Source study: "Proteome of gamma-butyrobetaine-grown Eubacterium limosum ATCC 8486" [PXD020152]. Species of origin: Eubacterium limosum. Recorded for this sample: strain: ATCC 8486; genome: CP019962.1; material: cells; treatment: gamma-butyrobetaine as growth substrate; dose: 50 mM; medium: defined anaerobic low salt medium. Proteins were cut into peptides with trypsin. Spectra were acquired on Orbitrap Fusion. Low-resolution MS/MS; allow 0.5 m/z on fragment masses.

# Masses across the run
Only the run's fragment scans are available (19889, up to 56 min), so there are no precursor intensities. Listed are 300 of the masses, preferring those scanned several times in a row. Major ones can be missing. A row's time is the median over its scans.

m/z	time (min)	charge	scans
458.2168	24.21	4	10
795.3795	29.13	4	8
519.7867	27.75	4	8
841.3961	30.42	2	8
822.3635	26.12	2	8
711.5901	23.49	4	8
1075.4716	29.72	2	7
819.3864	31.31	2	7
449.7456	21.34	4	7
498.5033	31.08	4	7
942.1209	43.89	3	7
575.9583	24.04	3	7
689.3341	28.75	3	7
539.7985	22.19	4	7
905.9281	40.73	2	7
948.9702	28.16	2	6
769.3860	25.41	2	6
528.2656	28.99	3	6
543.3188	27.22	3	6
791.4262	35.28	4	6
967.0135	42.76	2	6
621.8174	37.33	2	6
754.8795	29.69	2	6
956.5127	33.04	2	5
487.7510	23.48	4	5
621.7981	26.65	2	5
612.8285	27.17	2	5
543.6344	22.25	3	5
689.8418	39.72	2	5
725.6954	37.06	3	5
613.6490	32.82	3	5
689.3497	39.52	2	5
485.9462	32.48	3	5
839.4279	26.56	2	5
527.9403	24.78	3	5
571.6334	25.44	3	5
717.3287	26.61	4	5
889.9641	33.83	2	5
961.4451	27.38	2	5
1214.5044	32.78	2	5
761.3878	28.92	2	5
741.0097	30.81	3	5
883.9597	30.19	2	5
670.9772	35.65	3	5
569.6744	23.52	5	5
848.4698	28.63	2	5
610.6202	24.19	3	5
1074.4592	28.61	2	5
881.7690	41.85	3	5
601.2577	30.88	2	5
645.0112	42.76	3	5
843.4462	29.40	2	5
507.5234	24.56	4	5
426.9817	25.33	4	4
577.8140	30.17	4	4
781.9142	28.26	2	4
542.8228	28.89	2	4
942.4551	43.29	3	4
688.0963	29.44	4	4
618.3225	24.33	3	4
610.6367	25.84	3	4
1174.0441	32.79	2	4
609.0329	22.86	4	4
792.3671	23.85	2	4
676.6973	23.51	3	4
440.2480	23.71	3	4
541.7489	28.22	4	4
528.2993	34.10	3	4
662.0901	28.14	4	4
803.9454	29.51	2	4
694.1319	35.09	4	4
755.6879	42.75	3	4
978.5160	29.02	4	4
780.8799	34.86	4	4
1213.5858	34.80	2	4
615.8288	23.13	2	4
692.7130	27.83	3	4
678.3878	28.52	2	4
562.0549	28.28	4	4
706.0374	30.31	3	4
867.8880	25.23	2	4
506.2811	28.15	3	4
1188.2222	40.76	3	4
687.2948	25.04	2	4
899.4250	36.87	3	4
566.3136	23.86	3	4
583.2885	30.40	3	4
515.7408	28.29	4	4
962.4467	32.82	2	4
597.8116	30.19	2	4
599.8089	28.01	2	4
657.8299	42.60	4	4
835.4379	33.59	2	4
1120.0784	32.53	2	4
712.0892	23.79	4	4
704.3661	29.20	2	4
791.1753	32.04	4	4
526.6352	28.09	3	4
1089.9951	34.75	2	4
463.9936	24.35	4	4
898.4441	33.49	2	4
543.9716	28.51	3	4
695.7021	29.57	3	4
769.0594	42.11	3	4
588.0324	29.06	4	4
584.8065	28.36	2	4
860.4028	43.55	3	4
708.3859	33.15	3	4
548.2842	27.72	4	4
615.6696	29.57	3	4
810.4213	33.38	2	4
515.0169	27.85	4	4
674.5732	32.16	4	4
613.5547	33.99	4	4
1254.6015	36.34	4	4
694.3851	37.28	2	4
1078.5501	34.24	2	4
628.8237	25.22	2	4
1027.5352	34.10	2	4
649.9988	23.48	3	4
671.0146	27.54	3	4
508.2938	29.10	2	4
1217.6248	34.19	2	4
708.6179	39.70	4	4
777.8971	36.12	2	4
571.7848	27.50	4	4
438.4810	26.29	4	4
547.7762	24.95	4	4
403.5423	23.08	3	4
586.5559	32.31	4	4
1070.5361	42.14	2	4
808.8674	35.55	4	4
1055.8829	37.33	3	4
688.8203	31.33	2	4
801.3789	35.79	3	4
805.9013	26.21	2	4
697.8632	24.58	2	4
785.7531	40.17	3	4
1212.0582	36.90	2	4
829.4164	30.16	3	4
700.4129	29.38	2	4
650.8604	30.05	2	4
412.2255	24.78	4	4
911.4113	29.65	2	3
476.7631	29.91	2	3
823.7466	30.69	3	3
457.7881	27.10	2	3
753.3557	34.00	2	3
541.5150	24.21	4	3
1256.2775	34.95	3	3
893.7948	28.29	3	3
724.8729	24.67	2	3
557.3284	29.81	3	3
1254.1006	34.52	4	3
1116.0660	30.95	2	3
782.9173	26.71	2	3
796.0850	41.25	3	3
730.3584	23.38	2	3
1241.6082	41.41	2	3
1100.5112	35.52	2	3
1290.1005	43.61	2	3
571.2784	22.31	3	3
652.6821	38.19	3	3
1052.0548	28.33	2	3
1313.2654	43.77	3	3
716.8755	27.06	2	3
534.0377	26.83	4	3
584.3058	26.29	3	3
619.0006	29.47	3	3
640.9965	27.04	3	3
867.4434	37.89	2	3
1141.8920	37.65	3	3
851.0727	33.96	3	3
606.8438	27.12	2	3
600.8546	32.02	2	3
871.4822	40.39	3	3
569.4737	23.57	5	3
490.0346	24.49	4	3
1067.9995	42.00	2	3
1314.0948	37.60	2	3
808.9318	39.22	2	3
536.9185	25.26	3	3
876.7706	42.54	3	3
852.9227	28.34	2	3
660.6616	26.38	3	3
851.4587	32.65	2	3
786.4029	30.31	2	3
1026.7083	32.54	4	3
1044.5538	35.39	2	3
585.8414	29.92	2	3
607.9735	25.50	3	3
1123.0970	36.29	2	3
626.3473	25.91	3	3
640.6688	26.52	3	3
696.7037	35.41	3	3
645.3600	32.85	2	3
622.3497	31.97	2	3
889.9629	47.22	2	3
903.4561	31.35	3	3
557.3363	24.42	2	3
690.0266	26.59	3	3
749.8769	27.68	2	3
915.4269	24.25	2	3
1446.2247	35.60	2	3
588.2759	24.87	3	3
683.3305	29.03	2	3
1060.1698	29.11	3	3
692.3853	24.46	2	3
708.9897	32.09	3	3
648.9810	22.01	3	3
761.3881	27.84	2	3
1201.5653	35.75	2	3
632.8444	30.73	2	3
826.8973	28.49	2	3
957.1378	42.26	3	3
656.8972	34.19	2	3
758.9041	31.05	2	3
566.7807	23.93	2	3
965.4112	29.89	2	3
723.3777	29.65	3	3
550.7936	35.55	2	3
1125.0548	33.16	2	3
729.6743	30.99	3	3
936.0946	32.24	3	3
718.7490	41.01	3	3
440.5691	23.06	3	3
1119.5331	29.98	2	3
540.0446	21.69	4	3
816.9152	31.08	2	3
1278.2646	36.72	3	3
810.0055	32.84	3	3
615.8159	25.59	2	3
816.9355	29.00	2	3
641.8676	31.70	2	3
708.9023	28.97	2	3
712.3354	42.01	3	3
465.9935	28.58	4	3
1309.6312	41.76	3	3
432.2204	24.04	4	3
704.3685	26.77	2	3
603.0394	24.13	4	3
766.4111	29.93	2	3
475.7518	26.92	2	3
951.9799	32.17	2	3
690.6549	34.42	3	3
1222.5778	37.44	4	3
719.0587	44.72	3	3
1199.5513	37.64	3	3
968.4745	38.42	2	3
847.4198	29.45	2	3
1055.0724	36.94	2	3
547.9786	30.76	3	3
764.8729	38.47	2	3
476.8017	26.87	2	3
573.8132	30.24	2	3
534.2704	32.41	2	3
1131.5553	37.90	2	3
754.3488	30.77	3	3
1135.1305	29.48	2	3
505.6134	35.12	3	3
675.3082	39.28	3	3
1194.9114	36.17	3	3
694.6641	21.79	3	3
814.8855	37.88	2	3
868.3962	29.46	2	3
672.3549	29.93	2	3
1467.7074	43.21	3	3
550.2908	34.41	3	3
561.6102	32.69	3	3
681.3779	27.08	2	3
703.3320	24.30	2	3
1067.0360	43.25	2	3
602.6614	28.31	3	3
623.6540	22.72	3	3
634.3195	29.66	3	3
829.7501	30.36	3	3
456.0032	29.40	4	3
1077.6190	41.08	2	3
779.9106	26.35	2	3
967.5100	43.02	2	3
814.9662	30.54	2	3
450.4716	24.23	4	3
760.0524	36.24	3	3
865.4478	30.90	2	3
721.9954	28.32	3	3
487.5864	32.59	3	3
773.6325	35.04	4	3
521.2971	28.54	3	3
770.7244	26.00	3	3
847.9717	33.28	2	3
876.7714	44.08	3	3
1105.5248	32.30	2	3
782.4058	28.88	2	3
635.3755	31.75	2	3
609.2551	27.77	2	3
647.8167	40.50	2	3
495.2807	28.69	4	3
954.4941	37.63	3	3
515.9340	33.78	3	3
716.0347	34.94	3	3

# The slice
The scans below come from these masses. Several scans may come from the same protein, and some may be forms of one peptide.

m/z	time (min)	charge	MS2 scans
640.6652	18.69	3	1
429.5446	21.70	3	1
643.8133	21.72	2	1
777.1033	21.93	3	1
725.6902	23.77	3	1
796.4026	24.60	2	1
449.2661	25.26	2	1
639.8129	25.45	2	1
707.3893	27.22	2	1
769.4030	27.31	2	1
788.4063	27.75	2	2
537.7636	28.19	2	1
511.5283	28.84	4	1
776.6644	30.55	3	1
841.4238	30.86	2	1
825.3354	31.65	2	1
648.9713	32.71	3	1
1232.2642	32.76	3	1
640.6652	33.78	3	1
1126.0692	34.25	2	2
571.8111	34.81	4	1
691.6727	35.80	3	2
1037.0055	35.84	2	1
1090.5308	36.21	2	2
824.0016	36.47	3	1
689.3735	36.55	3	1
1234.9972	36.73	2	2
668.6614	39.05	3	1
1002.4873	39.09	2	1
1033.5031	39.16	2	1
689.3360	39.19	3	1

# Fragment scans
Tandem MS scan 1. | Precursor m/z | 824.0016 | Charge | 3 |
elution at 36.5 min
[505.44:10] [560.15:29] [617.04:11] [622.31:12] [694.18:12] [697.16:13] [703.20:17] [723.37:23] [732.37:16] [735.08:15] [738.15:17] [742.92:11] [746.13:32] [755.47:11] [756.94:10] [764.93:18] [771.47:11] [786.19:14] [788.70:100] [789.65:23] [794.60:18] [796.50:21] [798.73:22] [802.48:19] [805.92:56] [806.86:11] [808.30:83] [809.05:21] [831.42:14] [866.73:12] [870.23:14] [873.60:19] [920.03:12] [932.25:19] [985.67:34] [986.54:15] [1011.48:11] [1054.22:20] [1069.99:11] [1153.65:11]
Potential peptides:
  AEETEPEEIDLEVDFEDDSEE selected as M+1 (confidence 85%)
  none of these (confidence 15%)
Identified fragments: y(6) (723.37), y(7) +F (870.23), b(5) (560.15), b(7) +PE (786.19), b(13)++ (742.92)

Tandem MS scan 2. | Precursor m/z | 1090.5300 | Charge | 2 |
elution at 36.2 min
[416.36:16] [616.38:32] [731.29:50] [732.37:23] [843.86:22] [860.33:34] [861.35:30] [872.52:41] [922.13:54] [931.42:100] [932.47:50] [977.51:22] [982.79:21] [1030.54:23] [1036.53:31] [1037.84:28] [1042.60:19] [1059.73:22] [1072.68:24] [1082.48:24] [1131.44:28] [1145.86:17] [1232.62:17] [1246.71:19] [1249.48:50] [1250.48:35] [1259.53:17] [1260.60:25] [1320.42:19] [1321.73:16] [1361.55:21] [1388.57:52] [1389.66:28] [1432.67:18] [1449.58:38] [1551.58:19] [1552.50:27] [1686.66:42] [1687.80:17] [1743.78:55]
Potential peptides:
  LLTDWYEDNVAEDSIQLR (confidence 99%)
Identified fragments: y(3) +QLR (416.36), y(5) +SI (616.38), y(6) +D (731.29), y(7) +E (860.33), y(8) +A (931.42), y(9) +V (1030.54), y(11) +DN (1259.53), y(12) +E (1388.57), y(13) +Y (1551.58), y(16)++ +TDW (977.51), b(8) (1036.53), b(10) +NV (1249.48), b(11) +A (1320.42), b(12) +E (1449.58), parent-NH3++ (1082.48), y(6) isotope (732.37), y(8) isotope (932.47), b(10) isotope (1250.48), y(12) isotope (1389.66)

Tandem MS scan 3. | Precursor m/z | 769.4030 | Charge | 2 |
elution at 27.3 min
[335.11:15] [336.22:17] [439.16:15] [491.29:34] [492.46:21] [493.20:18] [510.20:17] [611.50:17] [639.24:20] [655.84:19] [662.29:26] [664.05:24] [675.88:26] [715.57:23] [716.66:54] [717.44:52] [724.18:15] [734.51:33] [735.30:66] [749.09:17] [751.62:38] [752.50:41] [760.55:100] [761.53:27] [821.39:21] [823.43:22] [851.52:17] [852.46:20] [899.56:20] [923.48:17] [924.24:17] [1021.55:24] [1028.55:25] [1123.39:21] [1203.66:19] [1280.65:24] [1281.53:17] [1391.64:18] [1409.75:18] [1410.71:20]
Potential peptides:
  KEMQGIVLEAYEK (confidence 99%)
Identified fragments: y(3) +YEK (439.16), y(4) +A (510.20), y(5) +E (639.24), y(6) +L (752.50), y(7) +V (851.52), y(9) +GI (1021.55), y(11) +MQ (1280.65), y(12) +E (1409.75), b(8) (899.56), b(9) +E (1028.55), b(12) +AYE (1391.64), y(4)-NH3 (493.20), parent-H2O++ (760.55), y(11) isotope (1281.53), y(12) isotope (1410.71)

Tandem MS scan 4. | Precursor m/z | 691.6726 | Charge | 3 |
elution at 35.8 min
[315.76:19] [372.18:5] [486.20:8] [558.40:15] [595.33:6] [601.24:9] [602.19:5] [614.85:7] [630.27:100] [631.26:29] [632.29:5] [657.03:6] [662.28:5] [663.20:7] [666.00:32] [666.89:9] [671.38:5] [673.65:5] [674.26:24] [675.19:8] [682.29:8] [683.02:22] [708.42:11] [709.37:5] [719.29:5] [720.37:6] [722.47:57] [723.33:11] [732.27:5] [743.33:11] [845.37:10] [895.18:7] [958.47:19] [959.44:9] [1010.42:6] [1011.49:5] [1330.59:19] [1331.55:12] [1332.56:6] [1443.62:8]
Potential peptides:
  LQEMVMLIGEDALPDDQR (confidence 90%)
Identified fragments: y(5) (630.27), y(5)++ (315.76), y(6) +L (743.33), y(6)++ (372.18), y(10)++ (558.40), y(11)++ +I (614.85), y(12)++ +L (671.38), b(5) (601.24), b(6) +M (732.27), b(7) +L (845.37), b(8) +I (958.47), b(12) (1330.59), b(12)++ (666.00), b(13) +L (1443.62), b(13)++ (722.47), y(12)-H2O++ (662.28), y(5) isotope (631.26), b(8) isotope (959.44), b(12) isotope (1331.55)

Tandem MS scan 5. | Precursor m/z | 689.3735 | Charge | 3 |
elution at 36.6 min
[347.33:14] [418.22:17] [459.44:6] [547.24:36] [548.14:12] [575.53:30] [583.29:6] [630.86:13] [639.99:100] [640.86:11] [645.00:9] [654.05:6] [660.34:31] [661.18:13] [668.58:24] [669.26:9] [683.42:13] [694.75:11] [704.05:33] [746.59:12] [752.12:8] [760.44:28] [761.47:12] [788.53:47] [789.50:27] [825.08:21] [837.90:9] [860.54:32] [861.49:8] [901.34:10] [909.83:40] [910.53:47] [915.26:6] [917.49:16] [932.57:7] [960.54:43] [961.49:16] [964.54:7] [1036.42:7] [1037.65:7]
Potential peptides:
  IIVHLSEEDLEGALEAVTK (confidence 99%)
Identified fragments: y(3) +VTK (347.33), y(4) +A (418.22), y(5) +E (547.24), y(6) +L (660.34), y(8) +GA (788.53), y(9) +E (917.49), y(9)++ (459.44), b(9) (1036.42), b(10)++ +L (575.53), b(11)++ +E (639.99), b(12)++ +G (668.58), b(13)++ +A (704.05), b(14)++ +L (760.44), b(15)++ +E (825.08), b(16)++ +A (860.54), b(17)++ +V (909.83), b(18)++ +T (960.54), b(11)-H2O++ (630.86), b(13)-H2O++ (694.75), parent-H2O+++ (683.42), y(5) isotope (548.14), y(6) isotope (661.18), y(8) isotope (789.50)

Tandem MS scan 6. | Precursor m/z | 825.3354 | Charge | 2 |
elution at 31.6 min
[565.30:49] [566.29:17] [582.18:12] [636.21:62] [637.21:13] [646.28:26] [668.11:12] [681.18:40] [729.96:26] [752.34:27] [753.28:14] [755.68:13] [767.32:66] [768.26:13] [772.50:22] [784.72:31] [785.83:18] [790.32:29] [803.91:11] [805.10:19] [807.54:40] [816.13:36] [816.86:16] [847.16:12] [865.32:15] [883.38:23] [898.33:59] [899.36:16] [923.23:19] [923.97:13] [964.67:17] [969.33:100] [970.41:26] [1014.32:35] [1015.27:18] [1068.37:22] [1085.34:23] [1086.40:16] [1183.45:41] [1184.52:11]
Potential peptides:
  DMGYDVAMMADSTSR (confidence 99%)
Identified fragments: y(5) (565.30), y(6) +A (636.21), y(7) +M (767.32), y(8) +M (898.33), y(9) +A (969.33), y(10) +V (1068.37), y(11) +D (1183.45), b(5) (582.18), b(6) +V (681.18), b(7) +A (752.34), b(8) +M (883.38), b(9) +M (1014.32), b(10) +A (1085.34), b(8)-H2O (865.32), parent-H2O++ (816.13), y(5) isotope (566.29), y(6) isotope (637.21), b(7) isotope (753.28), y(7) isotope (768.26), y(8) isotope (899.36), y(9) isotope (970.41), b(9) isotope (1015.27), b(10) isotope (1086.40), y(11) isotope (1184.52)

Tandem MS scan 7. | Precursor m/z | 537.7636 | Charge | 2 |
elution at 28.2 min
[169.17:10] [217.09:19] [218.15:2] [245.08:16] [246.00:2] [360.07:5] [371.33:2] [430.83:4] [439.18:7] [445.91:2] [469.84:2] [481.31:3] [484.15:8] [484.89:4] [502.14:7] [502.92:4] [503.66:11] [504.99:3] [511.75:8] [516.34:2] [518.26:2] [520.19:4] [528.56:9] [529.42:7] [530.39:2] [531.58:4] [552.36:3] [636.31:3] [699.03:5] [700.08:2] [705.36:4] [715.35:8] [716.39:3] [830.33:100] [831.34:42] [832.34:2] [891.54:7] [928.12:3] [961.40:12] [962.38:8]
Potential peptides:
  IMDYLYEK (confidence 99%)
Identified fragments: y(3) +YEK (439.18), y(4) +L (552.36), y(5) +Y (715.35), y(6) +D (830.33), y(7) +M (961.40), y(7)++ (481.31), b(2) +IM (245.08), b(3) +D (360.07), b(5) +YL (636.31), a(2) (217.09), parent-H2O++ (528.56), y(5) isotope (716.39), y(6) isotope (831.34), y(7) isotope (962.38)

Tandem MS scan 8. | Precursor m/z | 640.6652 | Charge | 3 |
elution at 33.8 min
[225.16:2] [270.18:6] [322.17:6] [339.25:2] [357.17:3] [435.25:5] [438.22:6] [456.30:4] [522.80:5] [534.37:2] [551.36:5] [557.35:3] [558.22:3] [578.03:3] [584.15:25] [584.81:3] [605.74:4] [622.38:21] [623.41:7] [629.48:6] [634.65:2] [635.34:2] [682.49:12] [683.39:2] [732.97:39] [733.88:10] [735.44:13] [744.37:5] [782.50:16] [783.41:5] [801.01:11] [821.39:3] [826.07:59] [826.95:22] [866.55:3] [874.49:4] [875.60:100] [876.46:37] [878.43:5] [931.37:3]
Potential peptides:
  GIVSVTFDDEFVVHDIK (confidence 90%)
Identified fragments: y(11)++ (682.49), y(12)++ +T (732.97), y(13)++ +V (782.50), y(14)++ +S (826.07), y(15)++ +V (875.60), y(15)+++ (584.15), b(3) +GIV (270.18), b(5) +SV (456.30), b(6) +T (557.35), b(11)++ (605.74), b(4)-H2O (339.25), b(5)-H2O (438.22)

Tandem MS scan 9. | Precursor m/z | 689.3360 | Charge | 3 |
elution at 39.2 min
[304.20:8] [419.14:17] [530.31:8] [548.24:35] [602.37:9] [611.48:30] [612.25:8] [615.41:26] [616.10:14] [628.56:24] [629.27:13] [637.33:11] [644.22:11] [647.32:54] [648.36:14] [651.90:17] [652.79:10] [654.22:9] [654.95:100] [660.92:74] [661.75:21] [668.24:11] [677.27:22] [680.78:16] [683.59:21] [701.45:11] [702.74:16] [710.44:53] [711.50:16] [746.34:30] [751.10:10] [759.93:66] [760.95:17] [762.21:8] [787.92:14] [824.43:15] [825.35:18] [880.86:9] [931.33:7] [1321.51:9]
Potential peptides:
  EDGSYNIETVLVVVEDER (confidence 90%)
Identified fragments: y(2) +ER (304.20), y(3) +D (419.14), y(4) +E (548.24), y(5) +V (647.32), y(6) +V (746.34), y(11)++ (644.22), b(11)++ (611.48), b(12)++ +V (660.92), b(13)++ +V (710.44), b(14)++ +V (759.93), b(15)++ +E (824.43), y(5)-H2O (629.27), b(7)-NH3 (762.21), b(11)-H2O++ (602.37), b(12)-H2O++ (651.90), b(14)-H2O++ (751.10), parent-H2O+++ (683.59), y(5) isotope (648.36)

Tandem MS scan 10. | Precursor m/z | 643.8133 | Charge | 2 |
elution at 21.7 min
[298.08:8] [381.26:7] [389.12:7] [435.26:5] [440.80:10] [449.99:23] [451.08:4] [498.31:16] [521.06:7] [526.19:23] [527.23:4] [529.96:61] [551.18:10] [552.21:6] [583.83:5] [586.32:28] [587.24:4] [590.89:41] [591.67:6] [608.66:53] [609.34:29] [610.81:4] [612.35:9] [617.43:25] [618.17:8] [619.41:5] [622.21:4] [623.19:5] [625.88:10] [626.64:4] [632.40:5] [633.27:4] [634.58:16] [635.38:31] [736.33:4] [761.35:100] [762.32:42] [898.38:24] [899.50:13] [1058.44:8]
Potential peptides:
  DIC(+57.02)HPITSSTR (confidence 99%)
Identified fragments: y(5) (551.18), y(7) +PI (761.35), y(7)++ (381.26), y(8) +H (898.38), y(9) +C(+57.02) (1058.44), y(9)++ (529.96), y(10)++ +I (586.32), b(3) +DIC(+57.02) (389.12), b(4) +H (526.19), b(5) +P (623.19), b(6) +I (736.33), y(8)-H2O++ (440.80), y(8)++ or y(4) (449.99), parent-H2O++ (634.58), b(4) isotope (527.23), y(7) isotope (762.32), y(8) isotope (899.50)

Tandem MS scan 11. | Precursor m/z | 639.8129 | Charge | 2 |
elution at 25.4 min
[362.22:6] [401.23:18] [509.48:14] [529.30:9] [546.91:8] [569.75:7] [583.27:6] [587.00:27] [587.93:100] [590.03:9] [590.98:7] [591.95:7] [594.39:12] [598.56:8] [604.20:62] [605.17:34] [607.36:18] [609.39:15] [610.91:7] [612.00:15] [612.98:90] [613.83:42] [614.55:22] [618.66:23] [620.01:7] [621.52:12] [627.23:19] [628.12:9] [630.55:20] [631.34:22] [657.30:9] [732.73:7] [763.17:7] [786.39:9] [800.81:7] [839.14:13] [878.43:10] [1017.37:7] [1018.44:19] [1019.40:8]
Potential peptides:
  FITMEQQPER (confidence 99%)
Identified fragments: y(3) +PER (401.23), y(4) +Q (529.30), y(5) +Q (657.30), y(6) +E (786.39), y(8) +TM (1018.44), b(3) +FIT (362.22), b(7) (878.43), b(5)-H2O (604.20), y(8) isotope (1019.40)

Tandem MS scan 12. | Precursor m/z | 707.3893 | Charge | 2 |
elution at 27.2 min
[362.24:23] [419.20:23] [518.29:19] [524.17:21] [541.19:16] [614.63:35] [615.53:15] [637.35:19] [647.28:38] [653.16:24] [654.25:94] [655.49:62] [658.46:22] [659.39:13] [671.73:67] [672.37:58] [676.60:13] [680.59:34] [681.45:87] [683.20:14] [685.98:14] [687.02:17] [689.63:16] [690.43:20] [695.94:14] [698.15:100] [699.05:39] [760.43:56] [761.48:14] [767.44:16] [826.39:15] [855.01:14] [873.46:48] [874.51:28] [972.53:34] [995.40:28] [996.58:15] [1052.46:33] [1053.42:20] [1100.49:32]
Potential peptides:
  NAQGAVLIEVGNTK (confidence 99%)
Identified fragments: y(3) +NTK (362.24), y(4) +G (419.20), y(5) +V (518.29), y(6) +E (647.28), y(7) +I (760.43), y(8) +L (873.46), y(9) +V (972.53), y(11) +GA (1100.49), b(6) (541.19), b(7) +L (654.25), b(8) +I (767.44), b(10) +EV (995.40), b(11) +G (1052.46), b(6)-NH3 (524.17), b(7)-NH3 (637.35), parent-H2O++ (698.15), y(7) isotope (761.48), y(8) isotope (874.51), b(10) isotope (996.58), b(11) isotope (1053.42)

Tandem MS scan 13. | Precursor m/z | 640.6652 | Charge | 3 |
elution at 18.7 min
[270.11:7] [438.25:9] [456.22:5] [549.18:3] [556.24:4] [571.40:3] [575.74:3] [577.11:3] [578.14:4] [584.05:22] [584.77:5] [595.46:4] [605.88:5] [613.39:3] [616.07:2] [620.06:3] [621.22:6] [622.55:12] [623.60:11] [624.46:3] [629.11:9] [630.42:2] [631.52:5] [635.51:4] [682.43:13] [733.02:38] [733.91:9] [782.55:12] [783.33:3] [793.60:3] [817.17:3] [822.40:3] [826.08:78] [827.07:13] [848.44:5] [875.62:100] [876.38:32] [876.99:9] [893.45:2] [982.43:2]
Same precursor as scan 8, but 15 min earlier. Shared peaks include scan 8's b(5), b(11)++, y(11)++, y(12)++, y(13)++, y(14)++, y(15)++ and y(15)+++.
Potential peptides:
  GIVSVTFDDEFVVHDIK (confidence 90%)
Identified fragments: y(11)++ (682.43), y(12)++ +T (733.02), y(13)++ +V (782.55), y(14)++ +S (826.08), y(15)++ +V (875.62), y(15)+++ (584.05), b(3) +GIV (270.11), b(5) +SV (456.22), b(11)++ (605.88), b(5)-H2O (438.25)

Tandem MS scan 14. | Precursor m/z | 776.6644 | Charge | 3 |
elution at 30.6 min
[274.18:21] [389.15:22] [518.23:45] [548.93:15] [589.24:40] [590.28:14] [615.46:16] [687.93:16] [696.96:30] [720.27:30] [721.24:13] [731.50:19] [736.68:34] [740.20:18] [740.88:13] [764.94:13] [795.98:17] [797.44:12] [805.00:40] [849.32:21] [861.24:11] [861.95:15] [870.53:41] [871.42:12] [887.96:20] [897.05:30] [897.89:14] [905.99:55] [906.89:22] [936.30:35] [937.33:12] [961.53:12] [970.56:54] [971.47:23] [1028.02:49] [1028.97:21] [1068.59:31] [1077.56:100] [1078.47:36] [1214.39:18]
Potential peptides:
  GHGDSTPVDTFDYSEMAEDVR (confidence 99%)
Identified fragments: y(2) +VR (274.18), y(3) +D (389.15), y(4) +E (518.23), y(5) +A (589.24), y(6) +M (720.27), y(7) +E (849.32), y(8) +S (936.30), y(10) +DY (1214.39), b(12)++ (615.46), b(13)++ +Y (696.96), b(14)++ +S (740.20), b(15)++ +E (805.00), b(16)++ +M (870.53), b(17)++ +A (905.99), b(18)++ +E (970.56), b(19)++ +D (1028.02), b(20)++ +V (1077.56), b(11)-H2O++ (548.93), b(13)-H2O++ (687.93), b(15)-H2O++ (795.98), b(16)-H2O++ (861.24), b(17)-H2O++ (897.05), b(18)-H2O++ (961.53), b(20)-H2O++ (1068.59), b(14)-H2O++ or y(12)++ (731.50), y(5) isotope (590.28), y(6) isotope (721.24), y(8) isotope (937.33)

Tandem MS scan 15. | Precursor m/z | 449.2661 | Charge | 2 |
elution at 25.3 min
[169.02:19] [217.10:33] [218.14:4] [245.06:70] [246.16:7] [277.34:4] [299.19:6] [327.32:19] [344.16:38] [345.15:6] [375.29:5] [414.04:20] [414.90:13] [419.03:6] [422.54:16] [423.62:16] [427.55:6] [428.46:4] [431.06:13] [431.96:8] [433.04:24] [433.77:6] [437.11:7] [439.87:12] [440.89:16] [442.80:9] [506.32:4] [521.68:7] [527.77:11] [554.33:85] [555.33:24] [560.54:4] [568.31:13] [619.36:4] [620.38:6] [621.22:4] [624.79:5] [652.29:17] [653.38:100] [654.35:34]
Potential peptides:
  LMVPPNVK (confidence 99%)
Identified fragments: y(2) +VK (246.16), y(5) +PPN (554.33), y(6) +V (653.38), y(6)++ (327.32), b(2) +LM (245.06), b(3) +V (344.16), b(6) +PPN (652.29), a(2) (217.10), y(5) isotope (555.33), y(6) isotope (654.35)

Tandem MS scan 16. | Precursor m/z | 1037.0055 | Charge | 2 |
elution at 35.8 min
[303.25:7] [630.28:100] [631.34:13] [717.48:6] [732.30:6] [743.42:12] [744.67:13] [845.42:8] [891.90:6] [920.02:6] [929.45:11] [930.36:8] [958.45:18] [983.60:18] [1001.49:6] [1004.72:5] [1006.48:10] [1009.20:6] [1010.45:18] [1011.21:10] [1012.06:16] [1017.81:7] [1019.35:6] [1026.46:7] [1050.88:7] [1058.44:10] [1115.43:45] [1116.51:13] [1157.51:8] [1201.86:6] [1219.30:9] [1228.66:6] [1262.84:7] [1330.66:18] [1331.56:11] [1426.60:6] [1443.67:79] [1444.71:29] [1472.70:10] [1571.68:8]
The same neutral mass as scan 4, at another charge and at about the same time. Recurring here: that scan's b(6), b(7), b(8), b(12), b(13), y(5) and y(6).
Potential peptides:
  LQEMVMLIGEDALPDDQR (confidence 99%)
Identified fragments: y(2) +QR (303.25), y(5) +PDD (630.28), y(6) +L (743.42), y(8) +DA (929.45), y(9) +E (1058.44), y(10) +G (1115.43), y(11) +I (1228.66), y(13) +ML (1472.70), y(14) +V (1571.68), b(6) (732.30), b(7) +L (845.42), b(8) +I (958.45), b(12) (1330.66), b(13) +L (1443.67), b(13)-NH3 (1426.60), y(5) isotope (631.34), y(8) isotope (930.36), y(10) isotope (1116.51), b(12) isotope (1331.56), b(13) isotope (1444.71)

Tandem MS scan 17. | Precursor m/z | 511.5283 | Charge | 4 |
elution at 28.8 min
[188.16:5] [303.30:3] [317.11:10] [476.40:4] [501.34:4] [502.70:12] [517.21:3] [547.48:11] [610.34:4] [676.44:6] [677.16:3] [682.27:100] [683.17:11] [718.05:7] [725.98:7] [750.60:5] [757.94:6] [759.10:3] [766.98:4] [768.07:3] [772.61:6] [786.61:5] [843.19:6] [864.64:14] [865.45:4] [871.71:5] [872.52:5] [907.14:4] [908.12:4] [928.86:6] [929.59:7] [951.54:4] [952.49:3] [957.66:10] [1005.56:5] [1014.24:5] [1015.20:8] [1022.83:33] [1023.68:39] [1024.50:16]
Potential peptides: no peptide assigned

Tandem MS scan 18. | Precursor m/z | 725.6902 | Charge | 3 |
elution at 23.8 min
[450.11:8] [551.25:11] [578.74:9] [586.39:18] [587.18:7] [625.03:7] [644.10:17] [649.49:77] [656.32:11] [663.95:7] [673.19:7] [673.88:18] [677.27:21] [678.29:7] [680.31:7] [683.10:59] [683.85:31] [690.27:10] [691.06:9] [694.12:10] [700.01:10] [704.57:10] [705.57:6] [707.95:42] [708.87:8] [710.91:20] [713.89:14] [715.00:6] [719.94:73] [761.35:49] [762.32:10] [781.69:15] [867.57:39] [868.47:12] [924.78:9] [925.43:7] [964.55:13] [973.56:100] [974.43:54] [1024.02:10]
Potential peptides:
  KTPDGDFKDIC(+57.02)HPITSSTR (confidence 99%)
Identified fragments: y(5) (551.25), y(10)++ (586.39), y(11)++ +D (644.10), y(13)++ +FK (781.69), y(15)++ +GD (867.57), y(15)+++ (578.74), y(16)++ +D (924.78), y(17)++ +P (973.56), y(17)+++ (649.49), y(18)++ +T (1024.02), y(18)+++ (683.10), y(17)-H2O++ (964.55), y(12)++ or b(12)++ (707.95), y(7) or b(7) (761.35), parent-H2O+++ (719.94)

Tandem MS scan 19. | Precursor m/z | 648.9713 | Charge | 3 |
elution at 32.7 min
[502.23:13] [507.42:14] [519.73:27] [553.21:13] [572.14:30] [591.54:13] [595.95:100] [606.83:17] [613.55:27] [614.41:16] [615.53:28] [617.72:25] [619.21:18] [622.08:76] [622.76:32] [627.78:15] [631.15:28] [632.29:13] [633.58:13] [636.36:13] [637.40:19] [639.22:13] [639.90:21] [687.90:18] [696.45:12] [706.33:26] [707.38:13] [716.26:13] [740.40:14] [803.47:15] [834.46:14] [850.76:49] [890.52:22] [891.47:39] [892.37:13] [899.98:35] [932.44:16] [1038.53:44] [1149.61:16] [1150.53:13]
Potential peptides:
  HYPAINWMESYSGYVK (confidence 99%)
Identified fragments: y(5) (553.21), y(6) +Y (716.26), y(7) +S (803.47), y(8) +E (932.44), b(6) (696.45), b(8)++ +WM (507.42), b(9)++ +E (572.14), b(10)++ +S (615.53), b(12)++ +YS (740.40), b(14)++ +GY (850.76), b(15)++ +V (899.98), b(11)-H2O++ (687.90)

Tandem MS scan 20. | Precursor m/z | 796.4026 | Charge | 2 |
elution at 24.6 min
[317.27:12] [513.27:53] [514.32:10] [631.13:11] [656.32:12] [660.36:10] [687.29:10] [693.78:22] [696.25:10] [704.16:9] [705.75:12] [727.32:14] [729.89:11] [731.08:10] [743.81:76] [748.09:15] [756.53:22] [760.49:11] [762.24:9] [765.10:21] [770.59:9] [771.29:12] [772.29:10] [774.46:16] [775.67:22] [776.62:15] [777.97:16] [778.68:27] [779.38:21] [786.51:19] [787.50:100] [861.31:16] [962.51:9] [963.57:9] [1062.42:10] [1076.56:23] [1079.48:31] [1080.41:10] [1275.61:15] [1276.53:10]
Potential peptides:
  TVMIANTSNM(+15.99)PVAAR (confidence 99%)
Identified fragments: y(3) +AAR (317.27), y(5) +PV (513.27), y(6) +M(+15.99) (660.36), y(7) +N (774.46), y(8) +S (861.31), y(9) +T (962.51), y(10) +N (1076.56), y(12)++ +IA (631.13), y(13)++ +M (696.25), b(10) (1079.48), b(12) +PV (1275.61), b(10)-NH3 (1062.42), parent-H2O++ (787.50), y(5) isotope (514.32), b(10) isotope (1080.41), b(12) isotope (1276.53)

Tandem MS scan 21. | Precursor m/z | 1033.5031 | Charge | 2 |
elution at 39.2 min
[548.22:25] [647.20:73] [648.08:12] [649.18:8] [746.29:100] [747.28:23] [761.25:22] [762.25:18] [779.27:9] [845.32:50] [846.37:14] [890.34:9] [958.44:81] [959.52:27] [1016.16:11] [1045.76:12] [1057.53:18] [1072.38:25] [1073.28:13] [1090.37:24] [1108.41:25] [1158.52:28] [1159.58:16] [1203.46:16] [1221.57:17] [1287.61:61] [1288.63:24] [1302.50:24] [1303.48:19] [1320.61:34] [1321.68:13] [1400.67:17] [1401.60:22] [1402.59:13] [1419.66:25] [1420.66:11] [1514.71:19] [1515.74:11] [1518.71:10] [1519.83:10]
Same neutral mass as scan 9, in a different charge state and at about the same time. The peaks in common include scan 9's y(4), y(5) and y(6).
Potential peptides:
  EDGSYNIETVLVVVEDER (confidence 99%)
Identified fragments: y(4) (548.22), y(5) +V (647.20), y(6) +V (746.29), y(7) +V (845.32), y(8) +L (958.44), y(9) +V (1057.53), y(10) +T (1158.52), y(11) +E (1287.61), y(12) +I (1400.67), y(13) +N (1514.71), b(7) (779.27), b(10) +ETV (1108.41), b(11) +L (1221.57), b(12) +V (1320.61), b(13) +V (1419.66), b(14) +V (1518.71), b(7)-H2O (761.25), b(8)-H2O (890.34), b(10)-H2O (1090.37), b(11)-H2O (1203.46), b(12)-H2O (1302.50), b(13)-H2O (1401.60), y(6) isotope (747.28), y(7) isotope (846.37), y(8) isotope (959.52), y(10) isotope (1159.58), y(11) isotope (1288.63), b(12)-H2O isotope (1303.48), b(12) isotope (1321.68), b(13) isotope (1420.66), y(13) isotope (1515.74), b(14) isotope (1519.83)

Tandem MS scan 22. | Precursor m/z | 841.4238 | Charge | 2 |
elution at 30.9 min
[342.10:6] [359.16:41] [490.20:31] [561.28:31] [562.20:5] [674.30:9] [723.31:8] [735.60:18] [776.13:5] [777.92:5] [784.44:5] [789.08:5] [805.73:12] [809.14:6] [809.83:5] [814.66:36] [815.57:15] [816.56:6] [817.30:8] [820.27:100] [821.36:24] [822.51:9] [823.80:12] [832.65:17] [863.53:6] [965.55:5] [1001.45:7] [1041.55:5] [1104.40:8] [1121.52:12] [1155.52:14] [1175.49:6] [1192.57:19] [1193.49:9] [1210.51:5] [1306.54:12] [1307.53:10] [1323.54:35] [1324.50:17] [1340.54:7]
Potential peptides:
  VIEGQNGYFIAMPSR (confidence 99%)
Identified fragments: y(3) +PSR (359.16), y(4) +M (490.20), y(5) +A (561.28), y(6) +I (674.30), y(7) +F (821.36), y(9) +GY (1041.55), y(10) +N (1155.52), y(12) +GQ (1340.54), y(13)++ +E (735.60), b(10) (1121.52), b(11) +A (1192.57), b(12) +M (1323.54), b(10)-NH3 (1104.40), b(11)-NH3 (1175.49), b(12)-NH3 (1306.54), parent-H2O++ (832.65), y(5) isotope (562.20), y(7) isotope (822.51), b(11) isotope (1193.49), b(12)-NH3 isotope (1307.53), b(12) isotope (1324.50)

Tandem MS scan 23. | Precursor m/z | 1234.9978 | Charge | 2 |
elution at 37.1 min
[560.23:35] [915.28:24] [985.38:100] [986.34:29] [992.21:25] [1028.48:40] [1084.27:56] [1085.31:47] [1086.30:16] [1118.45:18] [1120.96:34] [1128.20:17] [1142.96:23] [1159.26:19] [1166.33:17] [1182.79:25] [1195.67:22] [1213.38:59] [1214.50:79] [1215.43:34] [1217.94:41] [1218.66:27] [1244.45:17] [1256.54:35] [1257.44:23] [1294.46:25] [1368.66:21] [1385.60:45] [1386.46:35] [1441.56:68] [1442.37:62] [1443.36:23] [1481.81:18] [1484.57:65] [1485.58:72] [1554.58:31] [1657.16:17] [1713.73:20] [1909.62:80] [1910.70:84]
Potential peptides:
  AEETEPEEIDLEVDFEDDSEE (confidence 90%)
Identified fragments: y(8) (985.38), y(9) +V (1084.27), y(10) +E (1213.38), y(12) +DL (1441.56), y(13) +I (1554.58), y(16) +PEE (1909.62), b(5) (560.23), b(8) +PEE (915.28), b(9) +I (1028.48), b(11) +DL (1256.54), b(12) +E (1385.60), b(13) +V (1484.57), y(8) isotope (986.34), y(9) isotope (1085.31), b(11) isotope (1257.44), b(12) isotope (1386.46), y(12) isotope (1442.37), b(13) isotope (1485.58), y(16) isotope (1910.70)

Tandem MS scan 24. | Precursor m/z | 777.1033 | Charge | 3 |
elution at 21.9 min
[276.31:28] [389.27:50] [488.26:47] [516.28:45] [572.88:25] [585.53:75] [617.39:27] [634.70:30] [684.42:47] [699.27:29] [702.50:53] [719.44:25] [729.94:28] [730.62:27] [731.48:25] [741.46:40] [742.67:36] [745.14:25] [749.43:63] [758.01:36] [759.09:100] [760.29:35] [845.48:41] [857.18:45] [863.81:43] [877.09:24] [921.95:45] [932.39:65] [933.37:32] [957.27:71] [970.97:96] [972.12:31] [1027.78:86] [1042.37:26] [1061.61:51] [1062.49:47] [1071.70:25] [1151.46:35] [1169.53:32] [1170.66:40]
Potential peptides:
  VFGIVSVSPAIVVESDIEVIEK (confidence 99%)
Identified fragments: y(2) +EK (276.31), y(3) +I (389.27), y(4) +V (488.26), y(5) +E (617.39), y(6) +I (730.62), y(7) +D (845.48), y(8) +S (932.39), y(9) +E (1061.61), y(16)++ (863.81), y(18)++ +VS (957.27), y(20)++ +GI (1042.37), b(5) (516.28), b(7) +SV (702.50), b(12) (1169.53), b(12)++ (585.53), b(13)++ +V (634.70), b(14)++ +E (699.27), b(17)++ +SDI (857.18), b(18)++ +E (921.95), b(19)++ +V (970.97), b(20)++ +I (1027.78), b(7)-H2O (684.42), y(8) isotope (933.37)

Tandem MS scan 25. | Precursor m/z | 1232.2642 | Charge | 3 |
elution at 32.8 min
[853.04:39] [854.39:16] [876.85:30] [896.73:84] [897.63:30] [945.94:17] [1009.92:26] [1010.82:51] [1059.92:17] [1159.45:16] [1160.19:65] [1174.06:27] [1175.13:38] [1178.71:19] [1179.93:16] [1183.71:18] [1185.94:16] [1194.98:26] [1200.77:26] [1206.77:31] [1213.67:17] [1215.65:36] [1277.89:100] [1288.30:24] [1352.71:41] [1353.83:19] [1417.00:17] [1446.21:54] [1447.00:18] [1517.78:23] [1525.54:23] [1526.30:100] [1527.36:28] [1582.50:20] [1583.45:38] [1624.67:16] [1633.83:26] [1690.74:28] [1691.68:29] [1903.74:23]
Potential peptides:
  AGSVDTLC(+57.02)GEEGSISIVGAVSPAGGDFSEPVTENTKR selected as M+1 (confidence 85%)
  none of these (confidence 15%)
Identified fragments: y(16)++ (853.04), y(18)++ +VS (945.94), y(20)++ +GA (1009.92), y(21)++ +V (1059.92), y(26)++ (1288.30), y(27)++ +E (1352.71), y(28)++ +E (1417.00), y(30)++ +C(+57.02)G (1525.54), y(31)++ +L (1582.50), y(33)++ +DT (1690.74), y(23)++ or b(12)-NH3 (1159.45)

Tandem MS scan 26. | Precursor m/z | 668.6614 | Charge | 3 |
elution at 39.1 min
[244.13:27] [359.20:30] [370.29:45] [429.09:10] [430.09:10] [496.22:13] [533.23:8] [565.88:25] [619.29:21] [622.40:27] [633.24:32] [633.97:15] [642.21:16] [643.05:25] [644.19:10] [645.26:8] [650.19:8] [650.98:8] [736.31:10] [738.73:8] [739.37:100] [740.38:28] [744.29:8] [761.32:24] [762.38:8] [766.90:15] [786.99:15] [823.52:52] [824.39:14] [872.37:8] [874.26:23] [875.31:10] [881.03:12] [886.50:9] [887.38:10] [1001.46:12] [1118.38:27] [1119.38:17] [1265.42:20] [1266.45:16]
Potential peptides:
  GNEMTEVIEDFPGLIDPK (confidence 99%)
Identified fragments: y(2) +PK (244.13), y(3) +D (359.20), y(6) +GLI (642.21), y(7) +P (739.37), y(7)++ (370.29), y(8) +F (886.50), y(9) +D (1001.46), y(10)++ +E (565.88), y(11)++ +I (622.40), y(13)++ +EV (736.31), y(14)++ +T (786.99), b(5) (533.23), b(7) +EV (761.32), b(8) +I (874.26), b(10) +ED (1118.38), b(11) +F (1265.42), b(11)++ (633.24), b(14)++ +PGL (766.90), b(15)++ +I (823.52), b(16)++ +D (881.03), b(7)-NH3 (744.29), y(7) isotope (740.38), b(7) isotope (762.38), b(8) isotope (875.31), b(10) isotope (1119.38), b(11) isotope (1266.45)

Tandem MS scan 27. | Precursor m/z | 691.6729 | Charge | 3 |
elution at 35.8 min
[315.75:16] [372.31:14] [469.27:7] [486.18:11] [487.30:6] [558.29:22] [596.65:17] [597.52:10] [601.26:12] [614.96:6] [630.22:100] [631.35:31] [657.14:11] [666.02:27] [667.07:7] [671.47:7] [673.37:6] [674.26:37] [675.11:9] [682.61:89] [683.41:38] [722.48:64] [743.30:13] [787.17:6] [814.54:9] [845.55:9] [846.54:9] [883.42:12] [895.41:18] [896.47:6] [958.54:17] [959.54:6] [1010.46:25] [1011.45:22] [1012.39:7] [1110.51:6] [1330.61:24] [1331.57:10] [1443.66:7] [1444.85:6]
The same neutral mass as scan 16, in a different charge state and at about the same time. The peaks in common include that scan's b(7), b(8), b(12), b(13), y(5) and y(6).
Potential peptides:
  LQEMVMLIGEDALPDDQR (confidence 90%)
Identified fragments: y(5) (630.22), y(5)++ (315.75), y(6) +L (743.30), y(6)++ (372.31), y(7) +A (814.54), y(10)++ +GED (558.29), y(11)++ +I (614.96), y(12)++ +L (671.47), b(5) (601.26), b(7) +ML (845.55), b(8) +I (958.54), b(12) (1330.61), b(12)++ (666.02), b(13) +L (1443.66), b(13)++ (722.48), y(5) isotope (631.35), b(8) isotope (959.54), b(12) isotope (1331.57), b(13) isotope (1444.85)

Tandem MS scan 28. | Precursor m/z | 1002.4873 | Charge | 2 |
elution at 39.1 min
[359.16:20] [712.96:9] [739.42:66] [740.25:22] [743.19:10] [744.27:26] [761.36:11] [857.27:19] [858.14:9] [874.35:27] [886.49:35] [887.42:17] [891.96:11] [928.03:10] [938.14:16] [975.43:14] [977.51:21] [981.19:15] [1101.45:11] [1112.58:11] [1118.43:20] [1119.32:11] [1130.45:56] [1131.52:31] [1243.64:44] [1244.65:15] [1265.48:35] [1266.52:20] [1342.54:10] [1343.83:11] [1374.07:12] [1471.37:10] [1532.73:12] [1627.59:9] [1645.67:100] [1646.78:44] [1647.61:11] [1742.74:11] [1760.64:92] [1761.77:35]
Same neutral mass as scan 26, at another charge and at about the same time. Shared peaks include scan 26's b(7), b(8), b(10), b(11), y(3), y(7) and y(8).
Potential peptides:
  GNEMTEVIEDFPGLIDPK (confidence 99%)
Identified fragments: y(3) +DPK (359.16), y(7) (739.42), y(8) +F (886.49), y(10) +ED (1130.45), y(11) +I (1243.64), y(12) +V (1342.54), b(7) (761.36), b(8) +I (874.35), b(10) +ED (1118.43), b(11) +F (1265.48), b(14) +PGL (1532.73), b(15) +I (1645.67), b(16) +D (1760.64), y(10)-H2O (1112.58), b(7)-H2O (743.19), b(7)-NH3 (744.27), b(8)-NH3 (857.27), b(10)-NH3 (1101.45), b(16)-H2O (1742.74), a(9) (975.43), y(7) isotope (740.25), b(8)-NH3 isotope (858.14), y(8) isotope (887.42), b(10) isotope (1119.32), y(10) isotope (1131.52), y(11) isotope (1244.65), b(11) isotope (1266.52), b(15) isotope (1646.78), b(16) isotope (1761.77)

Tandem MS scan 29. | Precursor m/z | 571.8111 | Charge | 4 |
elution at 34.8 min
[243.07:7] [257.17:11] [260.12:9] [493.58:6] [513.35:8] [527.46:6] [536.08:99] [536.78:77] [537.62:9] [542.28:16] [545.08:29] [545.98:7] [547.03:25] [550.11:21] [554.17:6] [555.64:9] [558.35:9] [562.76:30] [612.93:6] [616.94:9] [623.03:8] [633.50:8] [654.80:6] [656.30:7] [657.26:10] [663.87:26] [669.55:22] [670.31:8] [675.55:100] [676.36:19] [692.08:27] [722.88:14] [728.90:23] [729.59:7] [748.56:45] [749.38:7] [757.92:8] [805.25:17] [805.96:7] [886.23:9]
Potential peptides: unidentified

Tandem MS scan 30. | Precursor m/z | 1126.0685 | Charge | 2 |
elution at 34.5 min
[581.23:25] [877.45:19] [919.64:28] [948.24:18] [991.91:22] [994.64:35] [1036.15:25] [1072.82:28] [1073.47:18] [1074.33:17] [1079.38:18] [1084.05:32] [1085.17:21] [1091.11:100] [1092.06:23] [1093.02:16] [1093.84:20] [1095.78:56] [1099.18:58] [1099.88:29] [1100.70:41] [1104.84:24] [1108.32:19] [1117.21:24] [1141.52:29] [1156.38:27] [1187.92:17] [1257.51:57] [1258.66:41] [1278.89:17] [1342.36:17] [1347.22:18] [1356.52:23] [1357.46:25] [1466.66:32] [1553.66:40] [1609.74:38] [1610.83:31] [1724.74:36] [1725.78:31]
Potential peptides:
  GVISGIN(+0.98)GPVVTGTNMTAFQMR (confidence 65%)
  none of these (confidence 35%)
Identified fragments: y(4) (581.23), y(9) (1099.18), y(10) +G (1156.38), y(11) +T (1257.51), y(12) +V (1356.52), y(15) +GPV (1609.74), y(16) +N(+0.98) (1724.74), y(17)++ +I (919.64), y(18)++ +G (948.24), y(19)++ +S (991.91), b(11) (994.64), b(12) +T (1095.78), b(10)-H2O (877.45), parent-H2O++ (1117.21), y(11) isotope (1258.66), y(15) isotope (1610.83), y(16) isotope (1725.78)

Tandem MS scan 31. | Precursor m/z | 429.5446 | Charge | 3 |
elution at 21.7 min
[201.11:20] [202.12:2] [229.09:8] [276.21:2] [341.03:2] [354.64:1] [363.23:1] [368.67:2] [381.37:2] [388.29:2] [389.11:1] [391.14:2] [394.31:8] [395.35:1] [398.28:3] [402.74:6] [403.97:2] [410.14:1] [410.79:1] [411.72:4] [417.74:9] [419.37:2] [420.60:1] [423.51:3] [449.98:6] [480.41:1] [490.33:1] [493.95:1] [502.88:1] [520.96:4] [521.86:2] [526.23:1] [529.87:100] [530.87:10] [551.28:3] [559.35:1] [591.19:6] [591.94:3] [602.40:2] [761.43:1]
The same neutral mass as scan 10, in a different charge state and at about the same time. The peaks in common include that scan's y(5), y(7)++ and y(9)++.
Potential peptides:
  DIC(+57.02)HPITSSTR (confidence 99%)
Identified fragments: y(5) (551.28), y(7)++ +PI (381.37), y(9)++ +C(+57.02)H (529.87), b(2) +DI (229.09), b(6)++ (368.67), b(7)++ +T (419.37), a(2) (201.11)

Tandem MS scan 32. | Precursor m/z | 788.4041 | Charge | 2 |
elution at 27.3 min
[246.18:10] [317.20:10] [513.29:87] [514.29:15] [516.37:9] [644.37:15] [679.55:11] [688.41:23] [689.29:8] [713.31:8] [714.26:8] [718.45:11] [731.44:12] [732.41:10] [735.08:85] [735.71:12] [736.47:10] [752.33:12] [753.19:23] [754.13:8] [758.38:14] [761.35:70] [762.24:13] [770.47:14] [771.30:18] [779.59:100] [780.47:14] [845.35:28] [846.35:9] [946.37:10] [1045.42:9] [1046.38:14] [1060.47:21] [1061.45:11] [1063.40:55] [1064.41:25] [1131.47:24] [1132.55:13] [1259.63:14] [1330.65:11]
Compared with scan 20, this peptide measures about 16.00 Da lighter. The peaks in common include scan 20's y(3) and y(5). Shifted by that mass: that scan's b(10) to 1063.40, b(12) to 1259.63, y(6) to 644.37, y(7) to 758.38, y(8) to 845.35.
Potential peptides:
  TVMIANTSNMPVAAR (confidence 99%)
Identified fragments: y(2) +AR (246.18), y(3) +A (317.20), y(5) +PV (513.29), y(6) +M (644.37), y(7) +N (758.38), y(8) +S (845.35), y(9) +T (946.37), y(10) +N (1060.47), y(11) +A (1131.47), y(13)++ +MI (688.41), b(5) (516.37), b(7) +NT (731.44), b(10) +SNM (1063.40), b(12) +PV (1259.63), b(13) +A (1330.65), b(7)-H2O (713.31), b(7)-NH3 (714.26), b(10)-H2O (1045.42), b(10)-NH3 (1046.38), parent-H2O++ (779.59), y(5) isotope (514.29), y(8) isotope (846.35), y(10) isotope (1061.45), b(10) isotope (1064.41), y(11) isotope (1132.55)

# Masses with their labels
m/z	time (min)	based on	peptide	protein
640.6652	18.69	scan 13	GIVSVTFDDEFVVHDIK	spoVG
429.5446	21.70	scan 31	DIC(+57.02)HPITSSTR	spoVG
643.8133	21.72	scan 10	DIC(+57.02)HPITSSTR	spoVG
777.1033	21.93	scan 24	VFGIVSVSPAIVVESDIEVIEK	thiI
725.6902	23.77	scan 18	KTPDGDFKDIC(+57.02)HPITSSTR	spoVG
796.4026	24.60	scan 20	TVMIANTSNM(+15.99)PVAAR	atpA
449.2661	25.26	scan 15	LMVPPNVK	atpA
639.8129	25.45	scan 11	FITMEQQPER	M20/M25/M40 family metallo-hydrolase (A0ABT5UIU4)
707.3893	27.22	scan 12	NAQGAVLIEVGNTK	rph
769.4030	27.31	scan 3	KEMQGIVLEAYEK	spoVG
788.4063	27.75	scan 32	TVMIANTSNMPVAAR	atpA
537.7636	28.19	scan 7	IMDYLYEK	atpA
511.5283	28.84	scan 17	unknown	-
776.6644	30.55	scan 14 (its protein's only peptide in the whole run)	GHGDSTPVDTFDYSEMAEDVR	Alpha/beta hydrolase (A0AAC9W1V3) (rests on one peptide)
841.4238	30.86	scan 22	VIEGQNGYFIAMPSR	spoVG
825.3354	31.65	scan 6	DMGYDVAMMADSTSR	atpA
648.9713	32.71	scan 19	HYPAINWMESYSGYVK	atpA
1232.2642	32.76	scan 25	AGSVDTLC(+57.02)GEEGSISIVGAVSPAGGDFSEPVTENTKR selected as M+1	atpA
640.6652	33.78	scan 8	GIVSVTFDDEFVVHDIK	spoVG
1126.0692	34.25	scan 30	GVISGIN(+0.98)GPVVTGTNMTAFQMR (uncertain)	atpA, if the peptide is right
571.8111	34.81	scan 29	unknown	-
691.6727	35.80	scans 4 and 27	LQEMVMLIGEDALPDDQR	atpA
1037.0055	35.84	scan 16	LQEMVMLIGEDALPDDQR	atpA
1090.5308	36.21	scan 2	LLTDWYEDNVAEDSIQLR	atpA
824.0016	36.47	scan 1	AEETEPEEIDLEVDFEDDSEE selected as M+1	spoVG
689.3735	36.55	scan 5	IIVHLSEEDLEGALEAVTK	thiI
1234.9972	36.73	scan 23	AEETEPEEIDLEVDFEDDSEE	spoVG
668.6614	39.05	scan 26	GNEMTEVIEDFPGLIDPK	atpA
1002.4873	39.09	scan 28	GNEMTEVIEDFPGLIDPK	atpA
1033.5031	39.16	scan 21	EDGSYNIETVLVVVEDER	atpA
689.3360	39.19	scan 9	EDGSYNIETVLVVVEDER	atpA

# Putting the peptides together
- Scans 1, 3, 8, 10, 13, 18, 22, 23 and 31: 6 peptides of Putative septation protein SpoVG (spoVG, A0AAC9QTK1). These scans cover residues 19-82 and 88-108 of its 108 residues.
- Scans 2, 4, 6, 7, 9, 15, 16, 19, 20, 21, 25, 26, 27, 28 and 32: 10 peptides of V-type ATP synthase alpha chain (atpA, A0AAC9QWM9). These scans cover residues 155-162, 170-187, 271-288, 297-311, 327-341, 377-413, 430-463, 476-493 and 530-537 of its 595 residues. Scan 30 may belong here too.
- Scans 5 and 24: 2 peptides of Probable tRNA sulfurtransferase (thiI, A0AAC9QXX2). These scans cover residues 49-89 of its 385 residues.